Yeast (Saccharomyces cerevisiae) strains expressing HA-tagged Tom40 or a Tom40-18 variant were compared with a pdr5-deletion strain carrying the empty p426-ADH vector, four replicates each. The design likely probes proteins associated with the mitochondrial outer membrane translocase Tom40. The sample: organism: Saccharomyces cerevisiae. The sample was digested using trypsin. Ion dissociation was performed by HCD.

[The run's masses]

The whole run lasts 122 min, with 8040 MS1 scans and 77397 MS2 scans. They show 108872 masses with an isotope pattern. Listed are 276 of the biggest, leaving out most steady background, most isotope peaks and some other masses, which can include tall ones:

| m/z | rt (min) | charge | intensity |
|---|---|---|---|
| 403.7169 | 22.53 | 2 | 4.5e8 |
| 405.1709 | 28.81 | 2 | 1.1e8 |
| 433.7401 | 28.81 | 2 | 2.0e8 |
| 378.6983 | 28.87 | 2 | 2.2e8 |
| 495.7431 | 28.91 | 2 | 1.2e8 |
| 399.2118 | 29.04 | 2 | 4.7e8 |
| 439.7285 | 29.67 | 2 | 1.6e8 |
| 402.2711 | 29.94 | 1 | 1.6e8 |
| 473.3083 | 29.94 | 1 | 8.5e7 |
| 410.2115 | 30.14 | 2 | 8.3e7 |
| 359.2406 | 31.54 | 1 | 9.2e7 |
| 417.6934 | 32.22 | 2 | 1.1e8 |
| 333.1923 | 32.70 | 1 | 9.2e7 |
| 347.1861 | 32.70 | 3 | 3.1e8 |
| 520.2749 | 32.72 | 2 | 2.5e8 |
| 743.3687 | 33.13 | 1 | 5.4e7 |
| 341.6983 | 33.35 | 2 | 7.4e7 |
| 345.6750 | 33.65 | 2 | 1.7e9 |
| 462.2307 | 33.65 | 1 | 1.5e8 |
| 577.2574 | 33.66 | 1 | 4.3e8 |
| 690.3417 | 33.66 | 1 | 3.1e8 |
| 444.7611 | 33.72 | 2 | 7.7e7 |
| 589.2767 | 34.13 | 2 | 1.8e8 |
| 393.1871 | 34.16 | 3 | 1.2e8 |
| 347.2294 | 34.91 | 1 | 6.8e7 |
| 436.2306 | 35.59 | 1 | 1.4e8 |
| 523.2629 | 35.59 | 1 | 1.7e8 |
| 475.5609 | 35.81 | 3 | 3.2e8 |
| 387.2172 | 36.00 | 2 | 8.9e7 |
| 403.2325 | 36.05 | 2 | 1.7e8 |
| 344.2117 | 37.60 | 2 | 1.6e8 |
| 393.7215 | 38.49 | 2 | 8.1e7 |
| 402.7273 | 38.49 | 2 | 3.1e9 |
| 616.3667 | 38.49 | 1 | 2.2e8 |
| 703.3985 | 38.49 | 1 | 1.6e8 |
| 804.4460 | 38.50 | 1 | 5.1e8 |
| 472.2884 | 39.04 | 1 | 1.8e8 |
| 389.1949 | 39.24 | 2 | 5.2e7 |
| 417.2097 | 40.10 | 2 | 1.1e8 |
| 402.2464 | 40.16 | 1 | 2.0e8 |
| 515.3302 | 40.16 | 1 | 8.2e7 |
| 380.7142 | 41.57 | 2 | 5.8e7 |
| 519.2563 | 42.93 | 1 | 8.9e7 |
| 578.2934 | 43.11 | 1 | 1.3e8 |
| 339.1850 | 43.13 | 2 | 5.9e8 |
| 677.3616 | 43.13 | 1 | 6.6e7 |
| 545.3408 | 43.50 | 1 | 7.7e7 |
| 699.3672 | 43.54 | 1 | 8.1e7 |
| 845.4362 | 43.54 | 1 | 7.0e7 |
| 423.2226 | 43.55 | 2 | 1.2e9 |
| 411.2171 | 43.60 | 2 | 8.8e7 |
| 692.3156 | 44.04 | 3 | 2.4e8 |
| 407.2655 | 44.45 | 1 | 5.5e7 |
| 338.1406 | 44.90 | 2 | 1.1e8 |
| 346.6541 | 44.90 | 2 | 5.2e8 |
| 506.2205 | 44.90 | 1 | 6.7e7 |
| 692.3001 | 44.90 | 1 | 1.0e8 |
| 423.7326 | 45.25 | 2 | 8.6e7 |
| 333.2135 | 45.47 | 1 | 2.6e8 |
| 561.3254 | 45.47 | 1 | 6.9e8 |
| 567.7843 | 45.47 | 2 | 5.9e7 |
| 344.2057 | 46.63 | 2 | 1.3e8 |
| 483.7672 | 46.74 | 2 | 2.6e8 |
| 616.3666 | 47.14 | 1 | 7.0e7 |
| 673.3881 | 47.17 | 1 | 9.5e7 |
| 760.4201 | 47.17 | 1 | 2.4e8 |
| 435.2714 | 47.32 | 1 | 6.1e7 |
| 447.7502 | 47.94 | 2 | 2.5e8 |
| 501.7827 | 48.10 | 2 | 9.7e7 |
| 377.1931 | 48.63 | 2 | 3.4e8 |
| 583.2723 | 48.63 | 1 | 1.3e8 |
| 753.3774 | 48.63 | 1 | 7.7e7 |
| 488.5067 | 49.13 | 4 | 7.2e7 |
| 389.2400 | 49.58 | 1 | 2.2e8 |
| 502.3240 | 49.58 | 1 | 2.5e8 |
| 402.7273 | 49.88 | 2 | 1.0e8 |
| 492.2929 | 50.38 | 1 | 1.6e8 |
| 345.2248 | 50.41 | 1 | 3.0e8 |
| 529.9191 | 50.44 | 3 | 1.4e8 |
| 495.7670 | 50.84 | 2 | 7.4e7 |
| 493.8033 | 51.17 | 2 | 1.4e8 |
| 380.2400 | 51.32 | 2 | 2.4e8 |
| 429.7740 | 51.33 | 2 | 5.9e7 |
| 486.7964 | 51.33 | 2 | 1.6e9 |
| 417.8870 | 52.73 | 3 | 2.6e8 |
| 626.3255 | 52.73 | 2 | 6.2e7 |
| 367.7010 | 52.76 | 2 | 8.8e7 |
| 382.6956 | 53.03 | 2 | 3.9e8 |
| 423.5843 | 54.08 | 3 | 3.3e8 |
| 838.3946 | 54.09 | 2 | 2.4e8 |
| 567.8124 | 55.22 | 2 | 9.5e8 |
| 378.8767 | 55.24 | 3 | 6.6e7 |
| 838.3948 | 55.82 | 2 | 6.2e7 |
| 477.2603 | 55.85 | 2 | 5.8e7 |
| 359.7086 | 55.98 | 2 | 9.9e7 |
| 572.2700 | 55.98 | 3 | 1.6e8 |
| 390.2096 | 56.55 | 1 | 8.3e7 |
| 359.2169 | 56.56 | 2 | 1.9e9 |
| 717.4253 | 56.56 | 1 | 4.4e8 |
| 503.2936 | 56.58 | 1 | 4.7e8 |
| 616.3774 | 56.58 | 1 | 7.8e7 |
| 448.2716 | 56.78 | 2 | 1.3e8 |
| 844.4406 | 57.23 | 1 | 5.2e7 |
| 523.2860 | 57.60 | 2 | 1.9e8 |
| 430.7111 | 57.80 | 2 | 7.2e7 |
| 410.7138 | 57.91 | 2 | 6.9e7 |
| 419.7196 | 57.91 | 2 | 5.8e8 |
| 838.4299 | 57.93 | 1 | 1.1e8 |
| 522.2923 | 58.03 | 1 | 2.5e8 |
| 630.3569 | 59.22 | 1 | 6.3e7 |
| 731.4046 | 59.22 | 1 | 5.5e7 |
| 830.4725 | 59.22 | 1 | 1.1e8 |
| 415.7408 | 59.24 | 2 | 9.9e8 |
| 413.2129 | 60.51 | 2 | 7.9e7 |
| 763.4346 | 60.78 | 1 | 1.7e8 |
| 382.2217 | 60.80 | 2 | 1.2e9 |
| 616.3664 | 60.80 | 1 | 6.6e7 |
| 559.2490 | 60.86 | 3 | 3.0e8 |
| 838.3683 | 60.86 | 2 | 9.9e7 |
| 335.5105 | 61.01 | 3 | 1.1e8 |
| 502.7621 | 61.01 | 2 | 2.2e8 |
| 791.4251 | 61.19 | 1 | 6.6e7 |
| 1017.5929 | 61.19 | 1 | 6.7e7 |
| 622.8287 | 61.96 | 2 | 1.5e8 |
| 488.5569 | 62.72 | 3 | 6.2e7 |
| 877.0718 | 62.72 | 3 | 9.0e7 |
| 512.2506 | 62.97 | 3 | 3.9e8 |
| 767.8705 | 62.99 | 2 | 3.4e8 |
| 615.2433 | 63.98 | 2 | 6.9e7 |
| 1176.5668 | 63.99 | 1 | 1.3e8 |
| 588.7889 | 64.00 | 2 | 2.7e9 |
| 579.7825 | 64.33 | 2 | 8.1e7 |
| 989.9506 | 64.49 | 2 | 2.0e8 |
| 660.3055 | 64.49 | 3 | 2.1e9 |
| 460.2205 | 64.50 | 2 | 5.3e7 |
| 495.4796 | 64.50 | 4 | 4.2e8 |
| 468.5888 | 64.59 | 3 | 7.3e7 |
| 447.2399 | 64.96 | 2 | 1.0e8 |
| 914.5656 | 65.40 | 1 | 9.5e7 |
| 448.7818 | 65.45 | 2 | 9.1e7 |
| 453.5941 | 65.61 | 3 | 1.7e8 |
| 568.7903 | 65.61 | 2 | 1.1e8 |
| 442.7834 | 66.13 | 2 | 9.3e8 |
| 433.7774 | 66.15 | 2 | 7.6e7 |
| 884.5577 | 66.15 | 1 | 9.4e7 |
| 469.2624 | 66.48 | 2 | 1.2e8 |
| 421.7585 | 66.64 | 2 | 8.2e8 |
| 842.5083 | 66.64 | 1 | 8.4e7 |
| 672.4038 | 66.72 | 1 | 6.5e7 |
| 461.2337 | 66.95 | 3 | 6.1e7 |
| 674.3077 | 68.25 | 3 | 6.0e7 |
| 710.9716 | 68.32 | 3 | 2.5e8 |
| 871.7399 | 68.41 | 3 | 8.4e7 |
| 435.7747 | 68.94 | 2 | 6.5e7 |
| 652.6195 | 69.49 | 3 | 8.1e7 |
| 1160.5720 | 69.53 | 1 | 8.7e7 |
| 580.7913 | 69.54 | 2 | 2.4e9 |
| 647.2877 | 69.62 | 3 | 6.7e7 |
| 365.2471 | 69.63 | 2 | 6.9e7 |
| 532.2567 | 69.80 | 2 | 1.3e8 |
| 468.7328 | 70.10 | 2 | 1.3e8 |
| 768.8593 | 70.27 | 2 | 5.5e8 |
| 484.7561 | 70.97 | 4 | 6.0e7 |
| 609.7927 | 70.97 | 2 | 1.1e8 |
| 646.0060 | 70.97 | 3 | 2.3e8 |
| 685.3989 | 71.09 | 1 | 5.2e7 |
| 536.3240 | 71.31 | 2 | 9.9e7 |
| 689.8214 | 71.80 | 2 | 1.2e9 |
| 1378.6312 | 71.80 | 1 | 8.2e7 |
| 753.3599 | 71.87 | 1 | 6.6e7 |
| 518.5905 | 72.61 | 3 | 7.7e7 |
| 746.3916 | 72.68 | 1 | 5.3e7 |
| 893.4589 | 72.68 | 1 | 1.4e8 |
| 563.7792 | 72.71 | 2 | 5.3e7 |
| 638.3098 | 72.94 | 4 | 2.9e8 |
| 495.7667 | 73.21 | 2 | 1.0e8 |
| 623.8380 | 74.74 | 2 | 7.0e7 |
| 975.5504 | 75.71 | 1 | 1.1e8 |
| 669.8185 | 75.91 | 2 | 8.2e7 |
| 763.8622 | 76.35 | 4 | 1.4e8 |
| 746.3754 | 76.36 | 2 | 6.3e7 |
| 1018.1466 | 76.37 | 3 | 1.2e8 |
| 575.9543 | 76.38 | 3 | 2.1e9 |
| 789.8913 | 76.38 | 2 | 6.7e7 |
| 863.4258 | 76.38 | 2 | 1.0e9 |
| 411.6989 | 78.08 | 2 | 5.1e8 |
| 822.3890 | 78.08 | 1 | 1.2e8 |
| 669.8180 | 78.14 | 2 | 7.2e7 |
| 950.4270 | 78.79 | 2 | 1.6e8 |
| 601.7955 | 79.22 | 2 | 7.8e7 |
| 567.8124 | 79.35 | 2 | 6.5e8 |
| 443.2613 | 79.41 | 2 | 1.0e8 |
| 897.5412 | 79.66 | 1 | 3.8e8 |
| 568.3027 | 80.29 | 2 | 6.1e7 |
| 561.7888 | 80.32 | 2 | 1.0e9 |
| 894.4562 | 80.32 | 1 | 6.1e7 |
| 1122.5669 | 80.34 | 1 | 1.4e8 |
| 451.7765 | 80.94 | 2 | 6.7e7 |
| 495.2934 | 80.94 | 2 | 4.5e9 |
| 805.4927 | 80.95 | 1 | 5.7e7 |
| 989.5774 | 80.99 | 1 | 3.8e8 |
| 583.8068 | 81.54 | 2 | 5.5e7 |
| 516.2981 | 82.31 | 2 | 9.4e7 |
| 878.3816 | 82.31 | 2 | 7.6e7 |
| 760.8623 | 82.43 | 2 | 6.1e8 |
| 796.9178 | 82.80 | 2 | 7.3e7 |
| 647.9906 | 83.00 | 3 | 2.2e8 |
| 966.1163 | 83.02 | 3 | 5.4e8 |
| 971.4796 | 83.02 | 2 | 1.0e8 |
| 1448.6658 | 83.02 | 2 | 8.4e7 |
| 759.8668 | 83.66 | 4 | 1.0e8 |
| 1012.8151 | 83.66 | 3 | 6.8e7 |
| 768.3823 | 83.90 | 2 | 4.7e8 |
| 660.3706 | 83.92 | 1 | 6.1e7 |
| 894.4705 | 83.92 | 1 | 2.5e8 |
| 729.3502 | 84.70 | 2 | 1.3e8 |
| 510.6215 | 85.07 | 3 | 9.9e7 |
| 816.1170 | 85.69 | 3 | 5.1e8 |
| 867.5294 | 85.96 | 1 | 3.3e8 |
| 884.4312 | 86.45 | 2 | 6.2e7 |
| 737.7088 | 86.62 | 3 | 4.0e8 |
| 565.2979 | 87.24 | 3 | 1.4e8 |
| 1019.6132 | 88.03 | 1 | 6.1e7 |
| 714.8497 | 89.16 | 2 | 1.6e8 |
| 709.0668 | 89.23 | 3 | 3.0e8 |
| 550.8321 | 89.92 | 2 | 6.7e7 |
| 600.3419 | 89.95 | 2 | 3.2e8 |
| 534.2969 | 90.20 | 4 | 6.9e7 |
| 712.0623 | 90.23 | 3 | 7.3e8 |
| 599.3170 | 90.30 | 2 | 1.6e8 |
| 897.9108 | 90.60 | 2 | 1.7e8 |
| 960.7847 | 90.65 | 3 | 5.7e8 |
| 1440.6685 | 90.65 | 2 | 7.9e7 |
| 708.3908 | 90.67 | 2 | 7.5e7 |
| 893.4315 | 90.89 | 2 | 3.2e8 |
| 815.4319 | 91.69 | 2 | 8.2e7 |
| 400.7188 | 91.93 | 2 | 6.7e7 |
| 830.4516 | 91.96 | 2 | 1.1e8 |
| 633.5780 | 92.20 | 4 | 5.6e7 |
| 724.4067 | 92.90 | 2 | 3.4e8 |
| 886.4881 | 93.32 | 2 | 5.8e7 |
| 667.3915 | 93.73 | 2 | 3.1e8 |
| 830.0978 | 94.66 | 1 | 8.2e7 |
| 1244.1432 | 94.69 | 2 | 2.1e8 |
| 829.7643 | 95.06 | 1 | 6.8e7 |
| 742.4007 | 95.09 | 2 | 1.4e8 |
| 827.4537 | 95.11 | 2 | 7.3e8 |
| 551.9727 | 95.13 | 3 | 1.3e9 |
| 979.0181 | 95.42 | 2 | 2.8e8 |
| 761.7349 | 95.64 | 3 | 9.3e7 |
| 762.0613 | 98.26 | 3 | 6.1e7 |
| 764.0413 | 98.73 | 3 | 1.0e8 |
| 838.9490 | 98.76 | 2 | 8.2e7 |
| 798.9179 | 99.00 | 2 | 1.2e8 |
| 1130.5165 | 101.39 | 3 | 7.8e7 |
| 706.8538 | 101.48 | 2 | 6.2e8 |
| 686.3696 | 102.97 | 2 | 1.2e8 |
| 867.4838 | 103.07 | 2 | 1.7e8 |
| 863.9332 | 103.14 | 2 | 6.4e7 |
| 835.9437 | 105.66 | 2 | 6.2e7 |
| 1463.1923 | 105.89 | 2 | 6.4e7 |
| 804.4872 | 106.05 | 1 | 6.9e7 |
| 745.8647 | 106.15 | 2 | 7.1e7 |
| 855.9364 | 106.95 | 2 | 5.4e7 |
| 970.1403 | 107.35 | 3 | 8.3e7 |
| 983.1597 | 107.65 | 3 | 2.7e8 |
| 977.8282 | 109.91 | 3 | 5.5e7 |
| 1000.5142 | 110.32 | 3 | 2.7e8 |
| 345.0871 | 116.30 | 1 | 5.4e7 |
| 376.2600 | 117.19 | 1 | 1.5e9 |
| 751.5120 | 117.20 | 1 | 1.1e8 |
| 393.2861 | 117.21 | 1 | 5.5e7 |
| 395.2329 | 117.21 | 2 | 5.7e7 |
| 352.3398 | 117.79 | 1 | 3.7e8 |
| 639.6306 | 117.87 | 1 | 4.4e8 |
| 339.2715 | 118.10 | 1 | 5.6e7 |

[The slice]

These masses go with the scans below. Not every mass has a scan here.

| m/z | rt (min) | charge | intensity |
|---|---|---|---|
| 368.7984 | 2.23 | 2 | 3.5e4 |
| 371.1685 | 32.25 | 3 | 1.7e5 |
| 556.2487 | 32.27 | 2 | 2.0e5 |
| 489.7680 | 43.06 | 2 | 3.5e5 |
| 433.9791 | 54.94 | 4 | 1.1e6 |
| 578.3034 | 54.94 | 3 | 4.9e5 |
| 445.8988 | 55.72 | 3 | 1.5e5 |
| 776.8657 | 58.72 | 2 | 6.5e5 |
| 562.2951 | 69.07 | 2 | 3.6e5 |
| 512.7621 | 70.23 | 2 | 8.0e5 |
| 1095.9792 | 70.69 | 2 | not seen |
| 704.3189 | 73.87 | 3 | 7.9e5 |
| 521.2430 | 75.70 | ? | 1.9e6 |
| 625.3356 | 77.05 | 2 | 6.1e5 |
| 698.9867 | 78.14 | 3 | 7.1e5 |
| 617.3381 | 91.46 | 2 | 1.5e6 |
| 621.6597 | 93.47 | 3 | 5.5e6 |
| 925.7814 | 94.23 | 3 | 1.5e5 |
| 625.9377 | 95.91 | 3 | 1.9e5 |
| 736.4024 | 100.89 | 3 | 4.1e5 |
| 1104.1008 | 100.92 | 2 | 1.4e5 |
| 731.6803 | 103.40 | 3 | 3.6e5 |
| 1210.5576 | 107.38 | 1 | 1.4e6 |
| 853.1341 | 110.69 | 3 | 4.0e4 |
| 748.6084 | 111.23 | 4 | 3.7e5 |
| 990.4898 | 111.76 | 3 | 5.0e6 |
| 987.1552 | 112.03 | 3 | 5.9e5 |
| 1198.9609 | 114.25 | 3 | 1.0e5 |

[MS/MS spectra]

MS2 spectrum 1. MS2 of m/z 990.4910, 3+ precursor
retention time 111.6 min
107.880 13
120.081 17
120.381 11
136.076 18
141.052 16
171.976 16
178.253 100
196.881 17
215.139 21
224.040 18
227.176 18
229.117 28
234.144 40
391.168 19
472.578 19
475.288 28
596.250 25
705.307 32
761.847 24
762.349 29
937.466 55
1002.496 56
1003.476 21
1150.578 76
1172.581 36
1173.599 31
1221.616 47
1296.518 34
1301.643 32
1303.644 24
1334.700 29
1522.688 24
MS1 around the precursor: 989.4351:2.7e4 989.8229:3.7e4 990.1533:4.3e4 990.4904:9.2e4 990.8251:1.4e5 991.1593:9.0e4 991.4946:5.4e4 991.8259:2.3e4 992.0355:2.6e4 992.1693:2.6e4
Ranked matches: {"NM[+31.9898]ITGTSQADC[+71.0371]AILIIAGGVGEFEAGISK": "outside chance"}
Ions assigned:
234.144,y2+
475.288,y5+
937.466,y9+
1150.578,y12+
1221.616,y13+
1334.700,y14+
391.168,b3+
1296.518,b12+
1522.688,b14+
120.081,imm(F)

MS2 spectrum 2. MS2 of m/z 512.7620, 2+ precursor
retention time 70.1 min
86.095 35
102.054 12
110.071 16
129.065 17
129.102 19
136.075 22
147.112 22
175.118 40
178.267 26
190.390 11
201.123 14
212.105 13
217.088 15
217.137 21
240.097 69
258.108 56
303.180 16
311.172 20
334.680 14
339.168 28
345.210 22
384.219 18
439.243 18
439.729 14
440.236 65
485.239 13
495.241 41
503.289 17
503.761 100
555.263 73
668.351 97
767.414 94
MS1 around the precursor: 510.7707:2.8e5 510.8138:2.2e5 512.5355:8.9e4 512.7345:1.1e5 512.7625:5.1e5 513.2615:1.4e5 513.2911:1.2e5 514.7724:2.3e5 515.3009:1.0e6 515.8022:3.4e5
Ranked matches: {"EQVLDHQR": "secure"}
Ions assigned:
175.118,y1+
303.180,y2+
440.236,y3+
555.263,y4+
668.351,y5+
334.680,y5++
767.414,y6+
384.219,y6++
258.108,b2+
439.243,y7-H2O++
439.729,y7-NH3++
240.097,b2-H2O+
339.168,b3-H2O+
102.054,a1+
503.761,precursor-H2O++
86.095,imm(L/I)
110.071,imm(H)

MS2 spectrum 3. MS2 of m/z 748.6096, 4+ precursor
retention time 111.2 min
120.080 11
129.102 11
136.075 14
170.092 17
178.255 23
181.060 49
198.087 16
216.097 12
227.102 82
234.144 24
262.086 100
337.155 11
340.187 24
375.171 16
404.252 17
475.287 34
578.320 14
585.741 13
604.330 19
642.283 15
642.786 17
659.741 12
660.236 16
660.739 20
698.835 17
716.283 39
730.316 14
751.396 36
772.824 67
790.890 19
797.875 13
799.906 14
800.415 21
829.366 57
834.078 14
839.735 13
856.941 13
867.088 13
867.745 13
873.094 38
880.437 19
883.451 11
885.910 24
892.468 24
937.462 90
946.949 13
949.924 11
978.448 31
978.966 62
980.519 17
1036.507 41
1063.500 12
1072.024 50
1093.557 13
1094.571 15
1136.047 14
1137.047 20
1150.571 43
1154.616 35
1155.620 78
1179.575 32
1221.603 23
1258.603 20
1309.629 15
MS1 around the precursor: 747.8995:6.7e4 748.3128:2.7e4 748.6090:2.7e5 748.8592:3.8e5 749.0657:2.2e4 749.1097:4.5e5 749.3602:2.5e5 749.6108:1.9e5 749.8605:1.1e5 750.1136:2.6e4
Ranked matches: {"NM(+15.99)ITGTSQADC(+71.04)AILIIAGGVGEFEAGISK with a potassium ion in place of a proton (+37.956 Da) (unlocalised)": "uncertain"}
Ions assigned:
234.144,y2+
404.252,y4+
475.287,y5+
604.330,y6+
751.396,y7+
880.437,y8+
937.462,y9+
1093.557,y11+
1150.571,y12+
1221.603,y13+
1036.507,y20++
1072.024,y21++
1136.047,y22++
1179.575,y23++
1258.603,y25++
262.086,b2+
375.171,b3+
129.102,y1-H2O+
1063.500,y21-NH3++
198.087,b2-CH4SO+
120.080,imm(F)

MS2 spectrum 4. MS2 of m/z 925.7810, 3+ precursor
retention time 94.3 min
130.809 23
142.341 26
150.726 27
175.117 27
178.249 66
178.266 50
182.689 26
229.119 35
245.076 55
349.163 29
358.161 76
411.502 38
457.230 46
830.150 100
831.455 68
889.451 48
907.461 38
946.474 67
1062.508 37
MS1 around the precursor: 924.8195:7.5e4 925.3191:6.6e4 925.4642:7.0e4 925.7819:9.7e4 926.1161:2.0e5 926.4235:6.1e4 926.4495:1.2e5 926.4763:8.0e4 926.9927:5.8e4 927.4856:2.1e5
Ranked matches: {"DEIVLSGNSVEDVSQNAADLQQIC[+71.0371]R isolated at M+1": "probable"}
Ions assigned:
175.117,y1+
349.163,y2+
831.455,y6+
946.474,y7+
245.076,b2+
358.161,b3+
457.230,b4+
229.119,int(VE)

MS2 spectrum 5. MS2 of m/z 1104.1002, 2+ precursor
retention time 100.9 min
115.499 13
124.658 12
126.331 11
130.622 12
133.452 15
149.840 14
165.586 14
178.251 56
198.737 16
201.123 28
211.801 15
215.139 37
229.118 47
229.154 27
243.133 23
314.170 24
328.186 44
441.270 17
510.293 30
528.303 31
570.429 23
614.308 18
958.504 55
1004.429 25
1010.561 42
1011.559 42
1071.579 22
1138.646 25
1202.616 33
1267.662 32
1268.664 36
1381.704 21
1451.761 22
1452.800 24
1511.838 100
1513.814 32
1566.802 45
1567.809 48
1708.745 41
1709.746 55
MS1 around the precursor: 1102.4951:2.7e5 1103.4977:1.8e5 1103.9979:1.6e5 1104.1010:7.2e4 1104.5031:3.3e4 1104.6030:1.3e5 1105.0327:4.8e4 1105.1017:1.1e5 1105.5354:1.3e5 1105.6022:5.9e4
Ranked matches: {"TLLEAIDAIEQPSRPTDKPL": "probable"}
Ions assigned:
229.154,y2+
1010.561,y9+
1267.662,y11+
1451.761,y13+
1566.802,y14+
215.139,b2+
528.303,b5+
1381.704,b13+
510.293,b5-H2O+
314.170,int(LEA)
1011.559,y9+ iso1
1268.664,y11+ iso1
1567.809,y14+ iso1

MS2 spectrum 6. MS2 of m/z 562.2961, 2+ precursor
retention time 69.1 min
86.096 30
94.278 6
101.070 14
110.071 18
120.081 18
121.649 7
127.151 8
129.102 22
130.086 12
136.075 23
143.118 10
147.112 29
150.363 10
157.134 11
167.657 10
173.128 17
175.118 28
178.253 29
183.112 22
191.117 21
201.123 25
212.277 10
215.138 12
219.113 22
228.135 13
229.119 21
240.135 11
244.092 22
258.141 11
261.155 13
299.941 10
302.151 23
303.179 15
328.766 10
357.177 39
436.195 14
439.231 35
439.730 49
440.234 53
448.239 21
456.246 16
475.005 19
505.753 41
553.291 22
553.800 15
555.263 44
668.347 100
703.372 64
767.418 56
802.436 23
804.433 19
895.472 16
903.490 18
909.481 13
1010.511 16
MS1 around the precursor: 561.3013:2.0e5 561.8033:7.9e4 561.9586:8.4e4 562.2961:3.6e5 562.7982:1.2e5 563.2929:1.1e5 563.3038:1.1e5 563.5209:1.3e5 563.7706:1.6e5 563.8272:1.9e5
Ranked matches: {"LDQVLDHQR": "secure"}
Ions assigned:
175.118,y1+
303.179,y2+
440.234,y3+
555.263,y4+
668.347,y5+
767.418,y6+
895.472,y7+
448.239,y7++
1010.511,y8+
505.753,y8++
229.119,b2+
357.177,b3+
456.246,b4+
439.231,y7-H2O++
439.730,y7-NH3++
201.123,a2+
553.291,precursor-H2O++
228.135,int(QV)
244.092,int(DQ)
86.096,imm(L/I)
101.070,imm(Q)
110.071,imm(H)

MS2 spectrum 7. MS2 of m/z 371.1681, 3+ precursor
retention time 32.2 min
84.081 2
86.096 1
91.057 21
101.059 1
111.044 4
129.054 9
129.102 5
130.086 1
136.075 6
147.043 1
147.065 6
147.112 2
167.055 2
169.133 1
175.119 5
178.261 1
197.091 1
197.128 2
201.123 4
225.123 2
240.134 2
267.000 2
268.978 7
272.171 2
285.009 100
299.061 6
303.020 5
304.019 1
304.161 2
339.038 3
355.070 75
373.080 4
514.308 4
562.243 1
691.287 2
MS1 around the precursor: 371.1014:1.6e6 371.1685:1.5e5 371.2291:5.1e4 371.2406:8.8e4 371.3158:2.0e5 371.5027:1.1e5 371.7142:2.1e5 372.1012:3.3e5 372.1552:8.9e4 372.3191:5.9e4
Ranked matches: {"YEKEEEER": "probable"}
Ions assigned:
175.119,y1+
304.161,y2+
562.243,y4+
691.287,y5+
84.081,imm(K-NH3)
136.075,imm(Y)

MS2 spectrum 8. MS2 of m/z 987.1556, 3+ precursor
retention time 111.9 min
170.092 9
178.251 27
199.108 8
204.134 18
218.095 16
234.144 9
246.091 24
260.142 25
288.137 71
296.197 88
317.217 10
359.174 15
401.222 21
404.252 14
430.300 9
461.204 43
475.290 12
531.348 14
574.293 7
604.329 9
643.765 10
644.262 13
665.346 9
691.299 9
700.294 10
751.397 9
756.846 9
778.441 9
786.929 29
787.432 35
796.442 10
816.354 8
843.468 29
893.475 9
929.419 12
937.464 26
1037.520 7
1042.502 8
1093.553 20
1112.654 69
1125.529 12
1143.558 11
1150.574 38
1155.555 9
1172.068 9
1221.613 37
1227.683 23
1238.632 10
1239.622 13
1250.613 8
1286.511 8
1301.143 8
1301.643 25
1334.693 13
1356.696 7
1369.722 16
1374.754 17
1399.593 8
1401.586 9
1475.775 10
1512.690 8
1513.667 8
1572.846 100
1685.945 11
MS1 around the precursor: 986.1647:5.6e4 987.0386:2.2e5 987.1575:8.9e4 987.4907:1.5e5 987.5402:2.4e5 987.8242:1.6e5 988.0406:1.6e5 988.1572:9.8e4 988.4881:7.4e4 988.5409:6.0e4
Ranked matches: {"NMITGTSQADC(+71.04)AILIIAGGVGEFEAGISK with a sodium ion in place of a proton (+21.982 Da); the site is not settled": "uncertain"}
Ions assigned:
234.144,y2+
404.252,y4+
475.290,y5+
604.329,y6+
751.397,y7+
937.464,y9+
1093.553,y11+
1150.574,y12+
1221.613,y13+
1334.693,y14+
1250.613,y25++
1301.143,y26++
246.091,b2+
359.174,b3+
1286.511,b12+
1399.593,b13+
1512.690,b14+
816.354,b8-NH3+
218.095,a2+
1301.643,y26++ iso1

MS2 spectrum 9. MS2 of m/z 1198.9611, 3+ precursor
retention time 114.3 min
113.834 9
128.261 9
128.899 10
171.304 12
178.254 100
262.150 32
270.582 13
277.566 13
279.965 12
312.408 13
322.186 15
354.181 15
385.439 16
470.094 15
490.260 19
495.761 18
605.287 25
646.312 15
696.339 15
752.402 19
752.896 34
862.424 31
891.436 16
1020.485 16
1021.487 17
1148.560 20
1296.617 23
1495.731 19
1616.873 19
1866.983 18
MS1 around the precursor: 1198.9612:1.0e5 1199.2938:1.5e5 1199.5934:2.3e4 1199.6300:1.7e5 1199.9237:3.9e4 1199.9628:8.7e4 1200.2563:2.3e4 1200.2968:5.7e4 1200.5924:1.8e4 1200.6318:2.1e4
Ranked matches: {"AHLTDPQQVLETLGLLVGDVSLFQSAGTVDLDSR": "probable"}
Ions assigned:
262.150,y2+
490.260,y4+
605.287,y5+
862.424,y8+
1020.485,y10+
1148.560,y11+
1495.731,y14+
322.186,b3+
891.436,b8+
495.761,b9++
752.402,b14++
1616.873,b15+
696.339,y13-NH3++
1021.487,y10+ iso1

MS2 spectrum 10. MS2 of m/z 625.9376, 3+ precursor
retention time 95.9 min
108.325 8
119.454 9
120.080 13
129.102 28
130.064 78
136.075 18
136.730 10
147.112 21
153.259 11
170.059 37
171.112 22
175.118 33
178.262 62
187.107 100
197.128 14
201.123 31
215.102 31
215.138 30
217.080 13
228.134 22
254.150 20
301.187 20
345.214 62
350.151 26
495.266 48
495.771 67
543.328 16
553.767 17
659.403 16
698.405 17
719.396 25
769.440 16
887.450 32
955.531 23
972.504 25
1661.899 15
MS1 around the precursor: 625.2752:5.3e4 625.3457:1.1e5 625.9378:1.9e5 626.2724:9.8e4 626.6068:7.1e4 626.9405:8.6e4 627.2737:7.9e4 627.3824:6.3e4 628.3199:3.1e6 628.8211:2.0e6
Ranked matches: none found

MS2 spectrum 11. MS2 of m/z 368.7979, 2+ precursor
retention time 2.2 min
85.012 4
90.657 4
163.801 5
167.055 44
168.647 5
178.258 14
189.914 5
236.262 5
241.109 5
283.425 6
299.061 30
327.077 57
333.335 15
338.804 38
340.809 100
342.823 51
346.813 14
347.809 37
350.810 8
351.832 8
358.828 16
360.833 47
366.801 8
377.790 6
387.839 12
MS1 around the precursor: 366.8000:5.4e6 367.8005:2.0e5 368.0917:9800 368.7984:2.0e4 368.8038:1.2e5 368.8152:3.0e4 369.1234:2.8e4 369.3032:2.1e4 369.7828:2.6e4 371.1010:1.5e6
Ranked matches: not identified

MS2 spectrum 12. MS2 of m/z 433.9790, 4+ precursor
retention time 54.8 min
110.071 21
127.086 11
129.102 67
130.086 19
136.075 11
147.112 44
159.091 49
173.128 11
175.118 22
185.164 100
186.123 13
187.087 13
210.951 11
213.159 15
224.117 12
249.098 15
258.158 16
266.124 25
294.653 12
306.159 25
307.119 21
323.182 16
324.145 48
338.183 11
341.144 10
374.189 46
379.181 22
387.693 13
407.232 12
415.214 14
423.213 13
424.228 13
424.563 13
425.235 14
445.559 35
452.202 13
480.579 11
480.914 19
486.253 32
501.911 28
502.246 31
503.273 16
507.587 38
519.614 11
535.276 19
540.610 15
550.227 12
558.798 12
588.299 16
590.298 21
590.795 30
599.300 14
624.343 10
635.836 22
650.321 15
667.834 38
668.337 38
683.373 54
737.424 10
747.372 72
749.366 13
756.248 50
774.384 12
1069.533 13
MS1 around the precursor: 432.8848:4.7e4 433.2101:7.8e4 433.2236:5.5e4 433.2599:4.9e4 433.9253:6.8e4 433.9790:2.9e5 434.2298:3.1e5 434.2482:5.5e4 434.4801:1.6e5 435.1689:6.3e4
Ranked matches: {"LVWHQHGKPQDM(+15.99)LK": "secure"}
Ions assigned:
147.112,y1+
407.232,y3+
650.321,y5+
747.372,y6+
374.189,y6++
1069.533,y9+
535.276,y9++
599.300,y10++
667.834,y11++
445.559,y11+++
507.587,y12+++
540.610,y13+++
213.159,b2+
129.102,y1-H2O+
130.086,y1-NH3+
683.373,y6-CH4SO+
590.298,y10-H2O++
590.795,y10-NH3++
635.836,y11-CH4SO++
185.164,a2+
186.123,int(GK)
266.124,int(HQ)
323.182,int(HGK)
324.145,int(WH)
341.144,int(PQD)
423.213,int(VWH)
452.202,int(WHQ)
110.071,imm(H)
159.091,imm(W)
668.337,y11++ iso1

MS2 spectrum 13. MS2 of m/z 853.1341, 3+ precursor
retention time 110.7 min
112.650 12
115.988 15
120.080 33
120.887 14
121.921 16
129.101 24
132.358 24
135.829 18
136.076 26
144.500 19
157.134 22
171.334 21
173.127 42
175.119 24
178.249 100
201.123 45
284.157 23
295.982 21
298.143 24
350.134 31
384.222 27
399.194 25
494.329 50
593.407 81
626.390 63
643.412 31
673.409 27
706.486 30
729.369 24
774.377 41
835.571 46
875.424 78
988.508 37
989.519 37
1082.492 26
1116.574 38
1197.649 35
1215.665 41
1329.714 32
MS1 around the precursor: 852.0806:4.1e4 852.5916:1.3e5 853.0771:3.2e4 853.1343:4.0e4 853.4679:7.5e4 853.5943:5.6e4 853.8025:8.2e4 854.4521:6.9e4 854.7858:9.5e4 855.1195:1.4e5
Ranked matches: {"KLFLPSVDLDSILQLTENELNR": "probable"}
Ions assigned:
175.119,y1+
774.377,y6+
875.424,y7+
988.508,y8+
1116.574,y9+
1215.665,b11+
1197.649,b11-H2O+
120.080,imm(F)
989.519,y8+ iso1

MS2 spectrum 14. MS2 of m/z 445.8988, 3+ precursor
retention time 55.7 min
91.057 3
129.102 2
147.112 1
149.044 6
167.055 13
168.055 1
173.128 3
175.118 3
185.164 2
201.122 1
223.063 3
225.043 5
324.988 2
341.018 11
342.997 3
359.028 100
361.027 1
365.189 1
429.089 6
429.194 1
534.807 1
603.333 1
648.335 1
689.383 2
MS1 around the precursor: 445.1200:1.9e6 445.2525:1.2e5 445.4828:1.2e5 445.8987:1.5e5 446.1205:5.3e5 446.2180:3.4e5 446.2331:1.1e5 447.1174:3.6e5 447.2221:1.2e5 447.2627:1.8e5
Ranked matches: {"LVAADSIEDM(+15.99)KK": "uncertain"}
Ions assigned:
147.112,y1+
129.102,y1-H2O+
185.164,a2+

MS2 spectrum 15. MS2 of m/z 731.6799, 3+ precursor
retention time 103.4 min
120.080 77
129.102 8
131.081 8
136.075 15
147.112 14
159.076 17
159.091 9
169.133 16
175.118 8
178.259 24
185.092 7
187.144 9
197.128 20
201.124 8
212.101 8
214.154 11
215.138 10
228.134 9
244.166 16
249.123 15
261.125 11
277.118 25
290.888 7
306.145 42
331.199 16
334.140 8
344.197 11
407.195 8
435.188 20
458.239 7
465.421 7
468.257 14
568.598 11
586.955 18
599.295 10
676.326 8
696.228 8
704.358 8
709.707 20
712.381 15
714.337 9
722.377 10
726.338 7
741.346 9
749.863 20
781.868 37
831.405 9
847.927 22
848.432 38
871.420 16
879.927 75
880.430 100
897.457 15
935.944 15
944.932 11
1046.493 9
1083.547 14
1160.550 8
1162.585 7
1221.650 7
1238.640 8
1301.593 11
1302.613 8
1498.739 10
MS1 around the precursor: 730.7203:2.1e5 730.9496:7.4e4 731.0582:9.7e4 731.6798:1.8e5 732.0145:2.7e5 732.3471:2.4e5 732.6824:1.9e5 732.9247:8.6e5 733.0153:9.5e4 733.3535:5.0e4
Ranked matches: {"TGFEPVFNAM(+15.99)WNALMHSPK": "secure"}
Ions assigned:
147.112,y1+
244.166,y2+
331.199,y3+
468.257,y4+
599.295,y5+
712.381,y6+
897.457,y8+
1083.547,y9+
781.868,y13++
831.405,y14++
879.927,y15++
1046.493,y18++
159.076,b2+
306.145,b3+
435.188,b4+
129.102,y1-H2O+
880.430,y8-NH3+
749.863,y13-CH4SO++
847.927,y15-CH4SO++
871.420,y15-NH3++
935.944,y16-NH3++
131.081,a2+
407.195,a4+
169.133,int(PV-CO)
185.092,int(SP)
197.128,int(PV)
249.123,int(FE-CO)
277.118,int(FE)
334.140,int(GFE)
344.197,int(PVF)
458.239,int(PVFN)
120.080,imm(F)
159.091,imm(W)
848.432,y15-CH4SO++ iso1

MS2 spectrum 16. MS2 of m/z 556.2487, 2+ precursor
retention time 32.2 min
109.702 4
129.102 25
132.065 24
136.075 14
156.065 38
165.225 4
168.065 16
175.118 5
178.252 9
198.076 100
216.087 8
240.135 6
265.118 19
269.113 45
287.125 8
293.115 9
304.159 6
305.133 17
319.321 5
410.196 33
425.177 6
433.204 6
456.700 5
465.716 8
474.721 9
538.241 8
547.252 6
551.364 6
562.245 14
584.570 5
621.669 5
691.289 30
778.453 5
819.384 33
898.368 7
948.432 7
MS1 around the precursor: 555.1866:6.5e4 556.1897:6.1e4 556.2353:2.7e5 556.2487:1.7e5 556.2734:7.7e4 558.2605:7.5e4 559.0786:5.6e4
The same neutral mass as scan 7, at another charge and at about the same time. The peaks in common include scan 7's y1+, y2+, y4+ and y5+.
Ranked matches: {"YEKEEEER": "secure"}
Ions assigned:
175.118,y1+
304.159,y2+
433.204,y3+
562.245,y4+
691.289,y5+
819.384,y6+
410.196,y6++
948.432,y7+
474.721,y7++
293.115,b2+
465.716,y7-H2O++
265.118,a2+
547.252,precursor-H2O++
136.075,imm(Y)

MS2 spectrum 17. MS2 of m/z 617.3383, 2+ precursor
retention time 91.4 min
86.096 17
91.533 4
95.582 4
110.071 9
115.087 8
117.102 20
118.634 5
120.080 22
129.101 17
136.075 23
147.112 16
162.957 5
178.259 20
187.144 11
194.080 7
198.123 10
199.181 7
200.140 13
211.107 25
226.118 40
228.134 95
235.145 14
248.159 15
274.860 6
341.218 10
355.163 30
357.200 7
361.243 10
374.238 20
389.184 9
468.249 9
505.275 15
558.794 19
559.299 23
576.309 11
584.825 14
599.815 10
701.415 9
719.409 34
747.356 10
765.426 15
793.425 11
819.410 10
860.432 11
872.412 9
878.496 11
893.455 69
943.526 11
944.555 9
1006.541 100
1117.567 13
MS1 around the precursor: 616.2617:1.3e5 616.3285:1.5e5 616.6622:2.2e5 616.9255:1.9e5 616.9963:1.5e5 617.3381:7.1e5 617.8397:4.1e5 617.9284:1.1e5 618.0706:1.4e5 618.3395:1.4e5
Ranked matches: {"VQLC[+71.0371]TLMNIK": "probable"}
Ions assigned:
147.112,y1+
374.238,y3+
505.275,y4+
719.409,y6+
893.455,y7+
1006.541,y8+
228.134,b2+
341.218,b3+
860.432,b7+
129.101,y1-H2O+
1117.567,y9-NH3+
558.794,y9-H2O++
211.107,b2-NH3+
200.140,a2+
389.184,int(LC[+71.0371]T)
86.096,imm(L/I)
559.299,y9-H2O++ iso1

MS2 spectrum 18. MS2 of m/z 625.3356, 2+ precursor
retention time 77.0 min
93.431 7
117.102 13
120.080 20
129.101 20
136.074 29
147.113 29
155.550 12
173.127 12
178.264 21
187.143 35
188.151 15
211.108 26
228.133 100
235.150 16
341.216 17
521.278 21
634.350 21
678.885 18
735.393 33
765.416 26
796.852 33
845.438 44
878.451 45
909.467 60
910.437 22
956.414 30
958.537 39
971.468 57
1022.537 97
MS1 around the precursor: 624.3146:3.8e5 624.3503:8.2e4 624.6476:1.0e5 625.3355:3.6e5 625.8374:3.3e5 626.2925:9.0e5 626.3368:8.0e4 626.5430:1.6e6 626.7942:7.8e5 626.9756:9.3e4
Against scan 17, this peptide measures about 15.99 Da heavier. Shared peaks include that scan's b2+, b3+ and y1+. Shifted by that mass: that scan's y4+ to 521.278, y6+ to 735.393, y7+ to 909.467, y8+ to 1022.537.
Ranked matches: {"VQLC[+71.0371]TLM[+15.9949]NIK": "probable"}
Ions assigned:
147.113,y1+
521.278,y4+
634.350,y5+
735.393,y6+
909.467,y7+
1022.537,y8+
228.133,b2+
341.216,b3+
129.101,y1-H2O+
958.537,y8-CH4SO+
211.108,b2-NH3+

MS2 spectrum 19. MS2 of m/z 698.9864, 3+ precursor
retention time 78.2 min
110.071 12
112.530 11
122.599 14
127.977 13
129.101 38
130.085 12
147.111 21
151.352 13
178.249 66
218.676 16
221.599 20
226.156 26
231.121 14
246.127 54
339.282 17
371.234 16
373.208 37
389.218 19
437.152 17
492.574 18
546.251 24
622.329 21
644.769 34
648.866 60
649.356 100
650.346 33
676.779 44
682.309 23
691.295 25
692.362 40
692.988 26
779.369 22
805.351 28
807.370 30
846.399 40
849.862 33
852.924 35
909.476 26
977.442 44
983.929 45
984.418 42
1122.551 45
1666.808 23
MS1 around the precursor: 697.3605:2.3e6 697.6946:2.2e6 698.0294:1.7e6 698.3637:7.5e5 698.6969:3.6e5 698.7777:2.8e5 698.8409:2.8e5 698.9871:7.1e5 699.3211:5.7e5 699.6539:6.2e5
Ranked matches: {"KPTAFFDC[+71.0371]HMMVENPEK": "probable"}
Ions assigned:
147.111,y1+
373.208,y3+
846.399,y7+
977.442,y8+
644.769,y10++
983.929,y16++
226.156,b2+
129.101,y1-H2O+
130.085,y1-NH3+
692.988,precursor-H2O+++
437.152,int(FDC[+71.0371])
110.071,imm(H)

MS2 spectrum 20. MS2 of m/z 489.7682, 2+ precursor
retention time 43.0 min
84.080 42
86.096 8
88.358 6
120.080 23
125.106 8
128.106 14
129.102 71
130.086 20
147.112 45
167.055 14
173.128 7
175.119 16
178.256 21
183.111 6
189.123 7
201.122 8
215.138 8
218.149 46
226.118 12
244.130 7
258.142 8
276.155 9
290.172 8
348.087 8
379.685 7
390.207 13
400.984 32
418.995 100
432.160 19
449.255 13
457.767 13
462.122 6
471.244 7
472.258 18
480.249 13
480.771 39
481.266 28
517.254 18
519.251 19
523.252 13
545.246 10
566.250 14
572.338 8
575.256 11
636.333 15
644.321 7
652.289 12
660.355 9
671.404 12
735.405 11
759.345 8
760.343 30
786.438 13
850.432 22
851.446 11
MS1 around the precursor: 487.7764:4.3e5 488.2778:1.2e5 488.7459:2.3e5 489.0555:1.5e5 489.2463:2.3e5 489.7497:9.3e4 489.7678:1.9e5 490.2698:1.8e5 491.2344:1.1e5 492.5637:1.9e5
Ranked matches: {"KDVLGM(+15.99)TAK": "secure"}
Ions assigned:
147.112,y1+
218.149,y2+
523.252,y5+
636.333,y6+
735.405,y7+
850.432,y8+
244.130,b2+
129.102,y1-H2O+
130.086,y1-NH3+
201.122,y2-NH3+
572.338,y6-CH4SO+
671.404,y7-CH4SO+
226.118,b2-H2O+
457.767,precursor-CH4SO++
84.080,imm(K-NH3)
86.096,imm(L/I)

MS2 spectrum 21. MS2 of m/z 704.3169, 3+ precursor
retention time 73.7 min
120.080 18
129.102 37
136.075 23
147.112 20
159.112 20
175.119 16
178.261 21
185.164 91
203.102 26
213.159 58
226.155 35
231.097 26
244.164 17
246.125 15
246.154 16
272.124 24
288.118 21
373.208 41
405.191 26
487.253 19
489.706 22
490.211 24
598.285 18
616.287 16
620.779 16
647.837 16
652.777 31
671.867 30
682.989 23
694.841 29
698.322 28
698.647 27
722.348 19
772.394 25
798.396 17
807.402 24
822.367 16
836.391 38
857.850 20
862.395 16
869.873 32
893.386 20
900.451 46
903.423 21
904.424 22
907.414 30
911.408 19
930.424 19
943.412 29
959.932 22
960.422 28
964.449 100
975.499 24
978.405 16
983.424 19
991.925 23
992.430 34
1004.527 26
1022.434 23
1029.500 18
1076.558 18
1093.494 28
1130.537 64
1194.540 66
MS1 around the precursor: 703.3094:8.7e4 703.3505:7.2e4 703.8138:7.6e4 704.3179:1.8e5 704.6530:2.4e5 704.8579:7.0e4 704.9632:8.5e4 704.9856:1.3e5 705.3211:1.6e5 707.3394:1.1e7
Against scan 19, this peptide measures about 15.99 Da heavier. Recurring here: that scan's b2+, y1+ and y3+. Shifted by that mass, divided by the ion's charge: that scan's y7+ to 862.395, y10++ to 652.777, y16++ to 991.925.
Ranked matches: {"KPTAFFDC[+71.0371]HMM[+15.9949]VENPEK": "favoured", "KPTAFFDC[+71.0371]HM[+15.9949]MVENPEK": "outside chance"}
Localization is not certain.
Ions assigned (first sequence):
147.112,y1+
373.208,y3+
487.253,y4+
616.287,y5+
862.395,y7+
652.777,y10++
943.412,y15++
991.925,y16++
226.155,b2+
807.402,b7+
869.873,b14++
129.102,y1-H2O+
598.285,y5-H2O+
798.396,y7-CH4SO+
620.779,y10-CH4SO++
959.932,y16-CH4SO++
983.424,y16-NH3++
682.989,precursor-CH4SO+++
698.322,precursor-H2O+++
698.647,precursor-NH3+++
120.080,imm(F)
992.430,y16++ iso1

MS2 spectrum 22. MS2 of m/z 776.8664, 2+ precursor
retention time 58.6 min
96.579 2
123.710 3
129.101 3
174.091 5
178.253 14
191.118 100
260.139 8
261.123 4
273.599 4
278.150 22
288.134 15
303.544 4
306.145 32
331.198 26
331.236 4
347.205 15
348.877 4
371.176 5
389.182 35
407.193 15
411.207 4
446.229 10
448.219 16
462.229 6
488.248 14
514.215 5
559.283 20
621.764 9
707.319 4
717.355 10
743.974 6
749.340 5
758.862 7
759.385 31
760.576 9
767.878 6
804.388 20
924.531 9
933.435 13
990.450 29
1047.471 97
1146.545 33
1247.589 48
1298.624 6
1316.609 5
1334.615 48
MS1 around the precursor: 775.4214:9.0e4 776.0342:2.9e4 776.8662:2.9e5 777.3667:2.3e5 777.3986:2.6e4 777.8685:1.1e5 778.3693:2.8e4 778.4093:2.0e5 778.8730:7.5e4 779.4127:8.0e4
Ranked matches: unassigned

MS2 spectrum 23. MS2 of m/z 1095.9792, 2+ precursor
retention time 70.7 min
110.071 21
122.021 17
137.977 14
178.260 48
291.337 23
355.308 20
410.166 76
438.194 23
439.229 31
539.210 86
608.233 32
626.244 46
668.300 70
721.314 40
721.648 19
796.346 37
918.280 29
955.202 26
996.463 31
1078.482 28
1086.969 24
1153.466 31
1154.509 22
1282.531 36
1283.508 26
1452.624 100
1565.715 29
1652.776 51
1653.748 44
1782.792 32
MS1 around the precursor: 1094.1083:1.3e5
Ranked matches: {"(+42.01)-TEHESLGLEQNQDGGDTYR": "secure"}
Ions assigned:
439.229,y3+
668.300,y6+
1282.531,y11+
1452.624,y13+
1565.715,y14+
410.166,b3+
539.210,b4+
626.244,b5+
796.346,b7+
608.233,b5-H2O+
721.314,b6-H2O+
1086.969,precursor-H2O++
110.071,imm(H)

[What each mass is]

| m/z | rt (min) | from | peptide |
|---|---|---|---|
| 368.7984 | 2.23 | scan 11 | unassigned |
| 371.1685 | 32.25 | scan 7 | YEKEEEER |
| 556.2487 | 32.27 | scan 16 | YEKEEEER |
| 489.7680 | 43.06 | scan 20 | KDVLGM(+15.99)TAK |
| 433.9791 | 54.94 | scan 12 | LVWHQHGKPQDM(+15.99)LK |
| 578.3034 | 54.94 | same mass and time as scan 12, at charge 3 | LVWHQHGKPQDM(+15.99)LK |
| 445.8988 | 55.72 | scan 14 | LVAADSIEDM(+15.99)KK (uncertain) |
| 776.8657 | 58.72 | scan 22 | unassigned |
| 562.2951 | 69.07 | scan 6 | LDQVLDHQR |
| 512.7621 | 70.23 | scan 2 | EQVLDHQR |
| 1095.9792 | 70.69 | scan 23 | (+42.01)-TEHESLGLEQNQDGGDTYR |
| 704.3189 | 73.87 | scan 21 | KPTAFFDC[+71.0371]HMM[+15.9949]VENPEK (site uncertain) |
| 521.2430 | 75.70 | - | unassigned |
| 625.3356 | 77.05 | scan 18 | VQLC[+71.0371]TLM[+15.9949]NIK |
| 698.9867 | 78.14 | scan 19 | KPTAFFDC[+71.0371]HMMVENPEK |
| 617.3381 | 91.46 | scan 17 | VQLC[+71.0371]TLMNIK |
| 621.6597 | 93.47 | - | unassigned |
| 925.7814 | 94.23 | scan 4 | DEIVLSGNSVEDVSQNAADLQQIC[+71.0371]R isolated at M+1 |
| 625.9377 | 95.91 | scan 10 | unassigned |
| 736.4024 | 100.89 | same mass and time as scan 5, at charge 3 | TLLEAIDAIEQPSRPTDKPL |
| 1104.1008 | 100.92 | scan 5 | TLLEAIDAIEQPSRPTDKPL |
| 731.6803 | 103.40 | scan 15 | TGFEPVFNAM(+15.99)WNALMHSPK |
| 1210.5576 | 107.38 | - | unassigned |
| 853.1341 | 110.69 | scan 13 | KLFLPSVDLDSILQLTENELNR |
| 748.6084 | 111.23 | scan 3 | NM(+15.99)ITGTSQADC(+71.04)AILIIAGGVGEFEAGISK plus a potassium ion in place of a proton (+37.956 Da), site not determined (only a guess) |
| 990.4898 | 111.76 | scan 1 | NM[+31.9898]ITGTSQADC[+71.0371]AILIIAGGVGEFEAGISK (only a guess) |
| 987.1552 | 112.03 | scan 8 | NMITGTSQADC(+71.04)AILIIAGGVGEFEAGISK with a sodium ion in place of a proton (+21.982 Da); the site is not settled (only a guess) |
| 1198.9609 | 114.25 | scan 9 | AHLTDPQQVLETLGLLVGDVSLFQSAGTVDLDSR |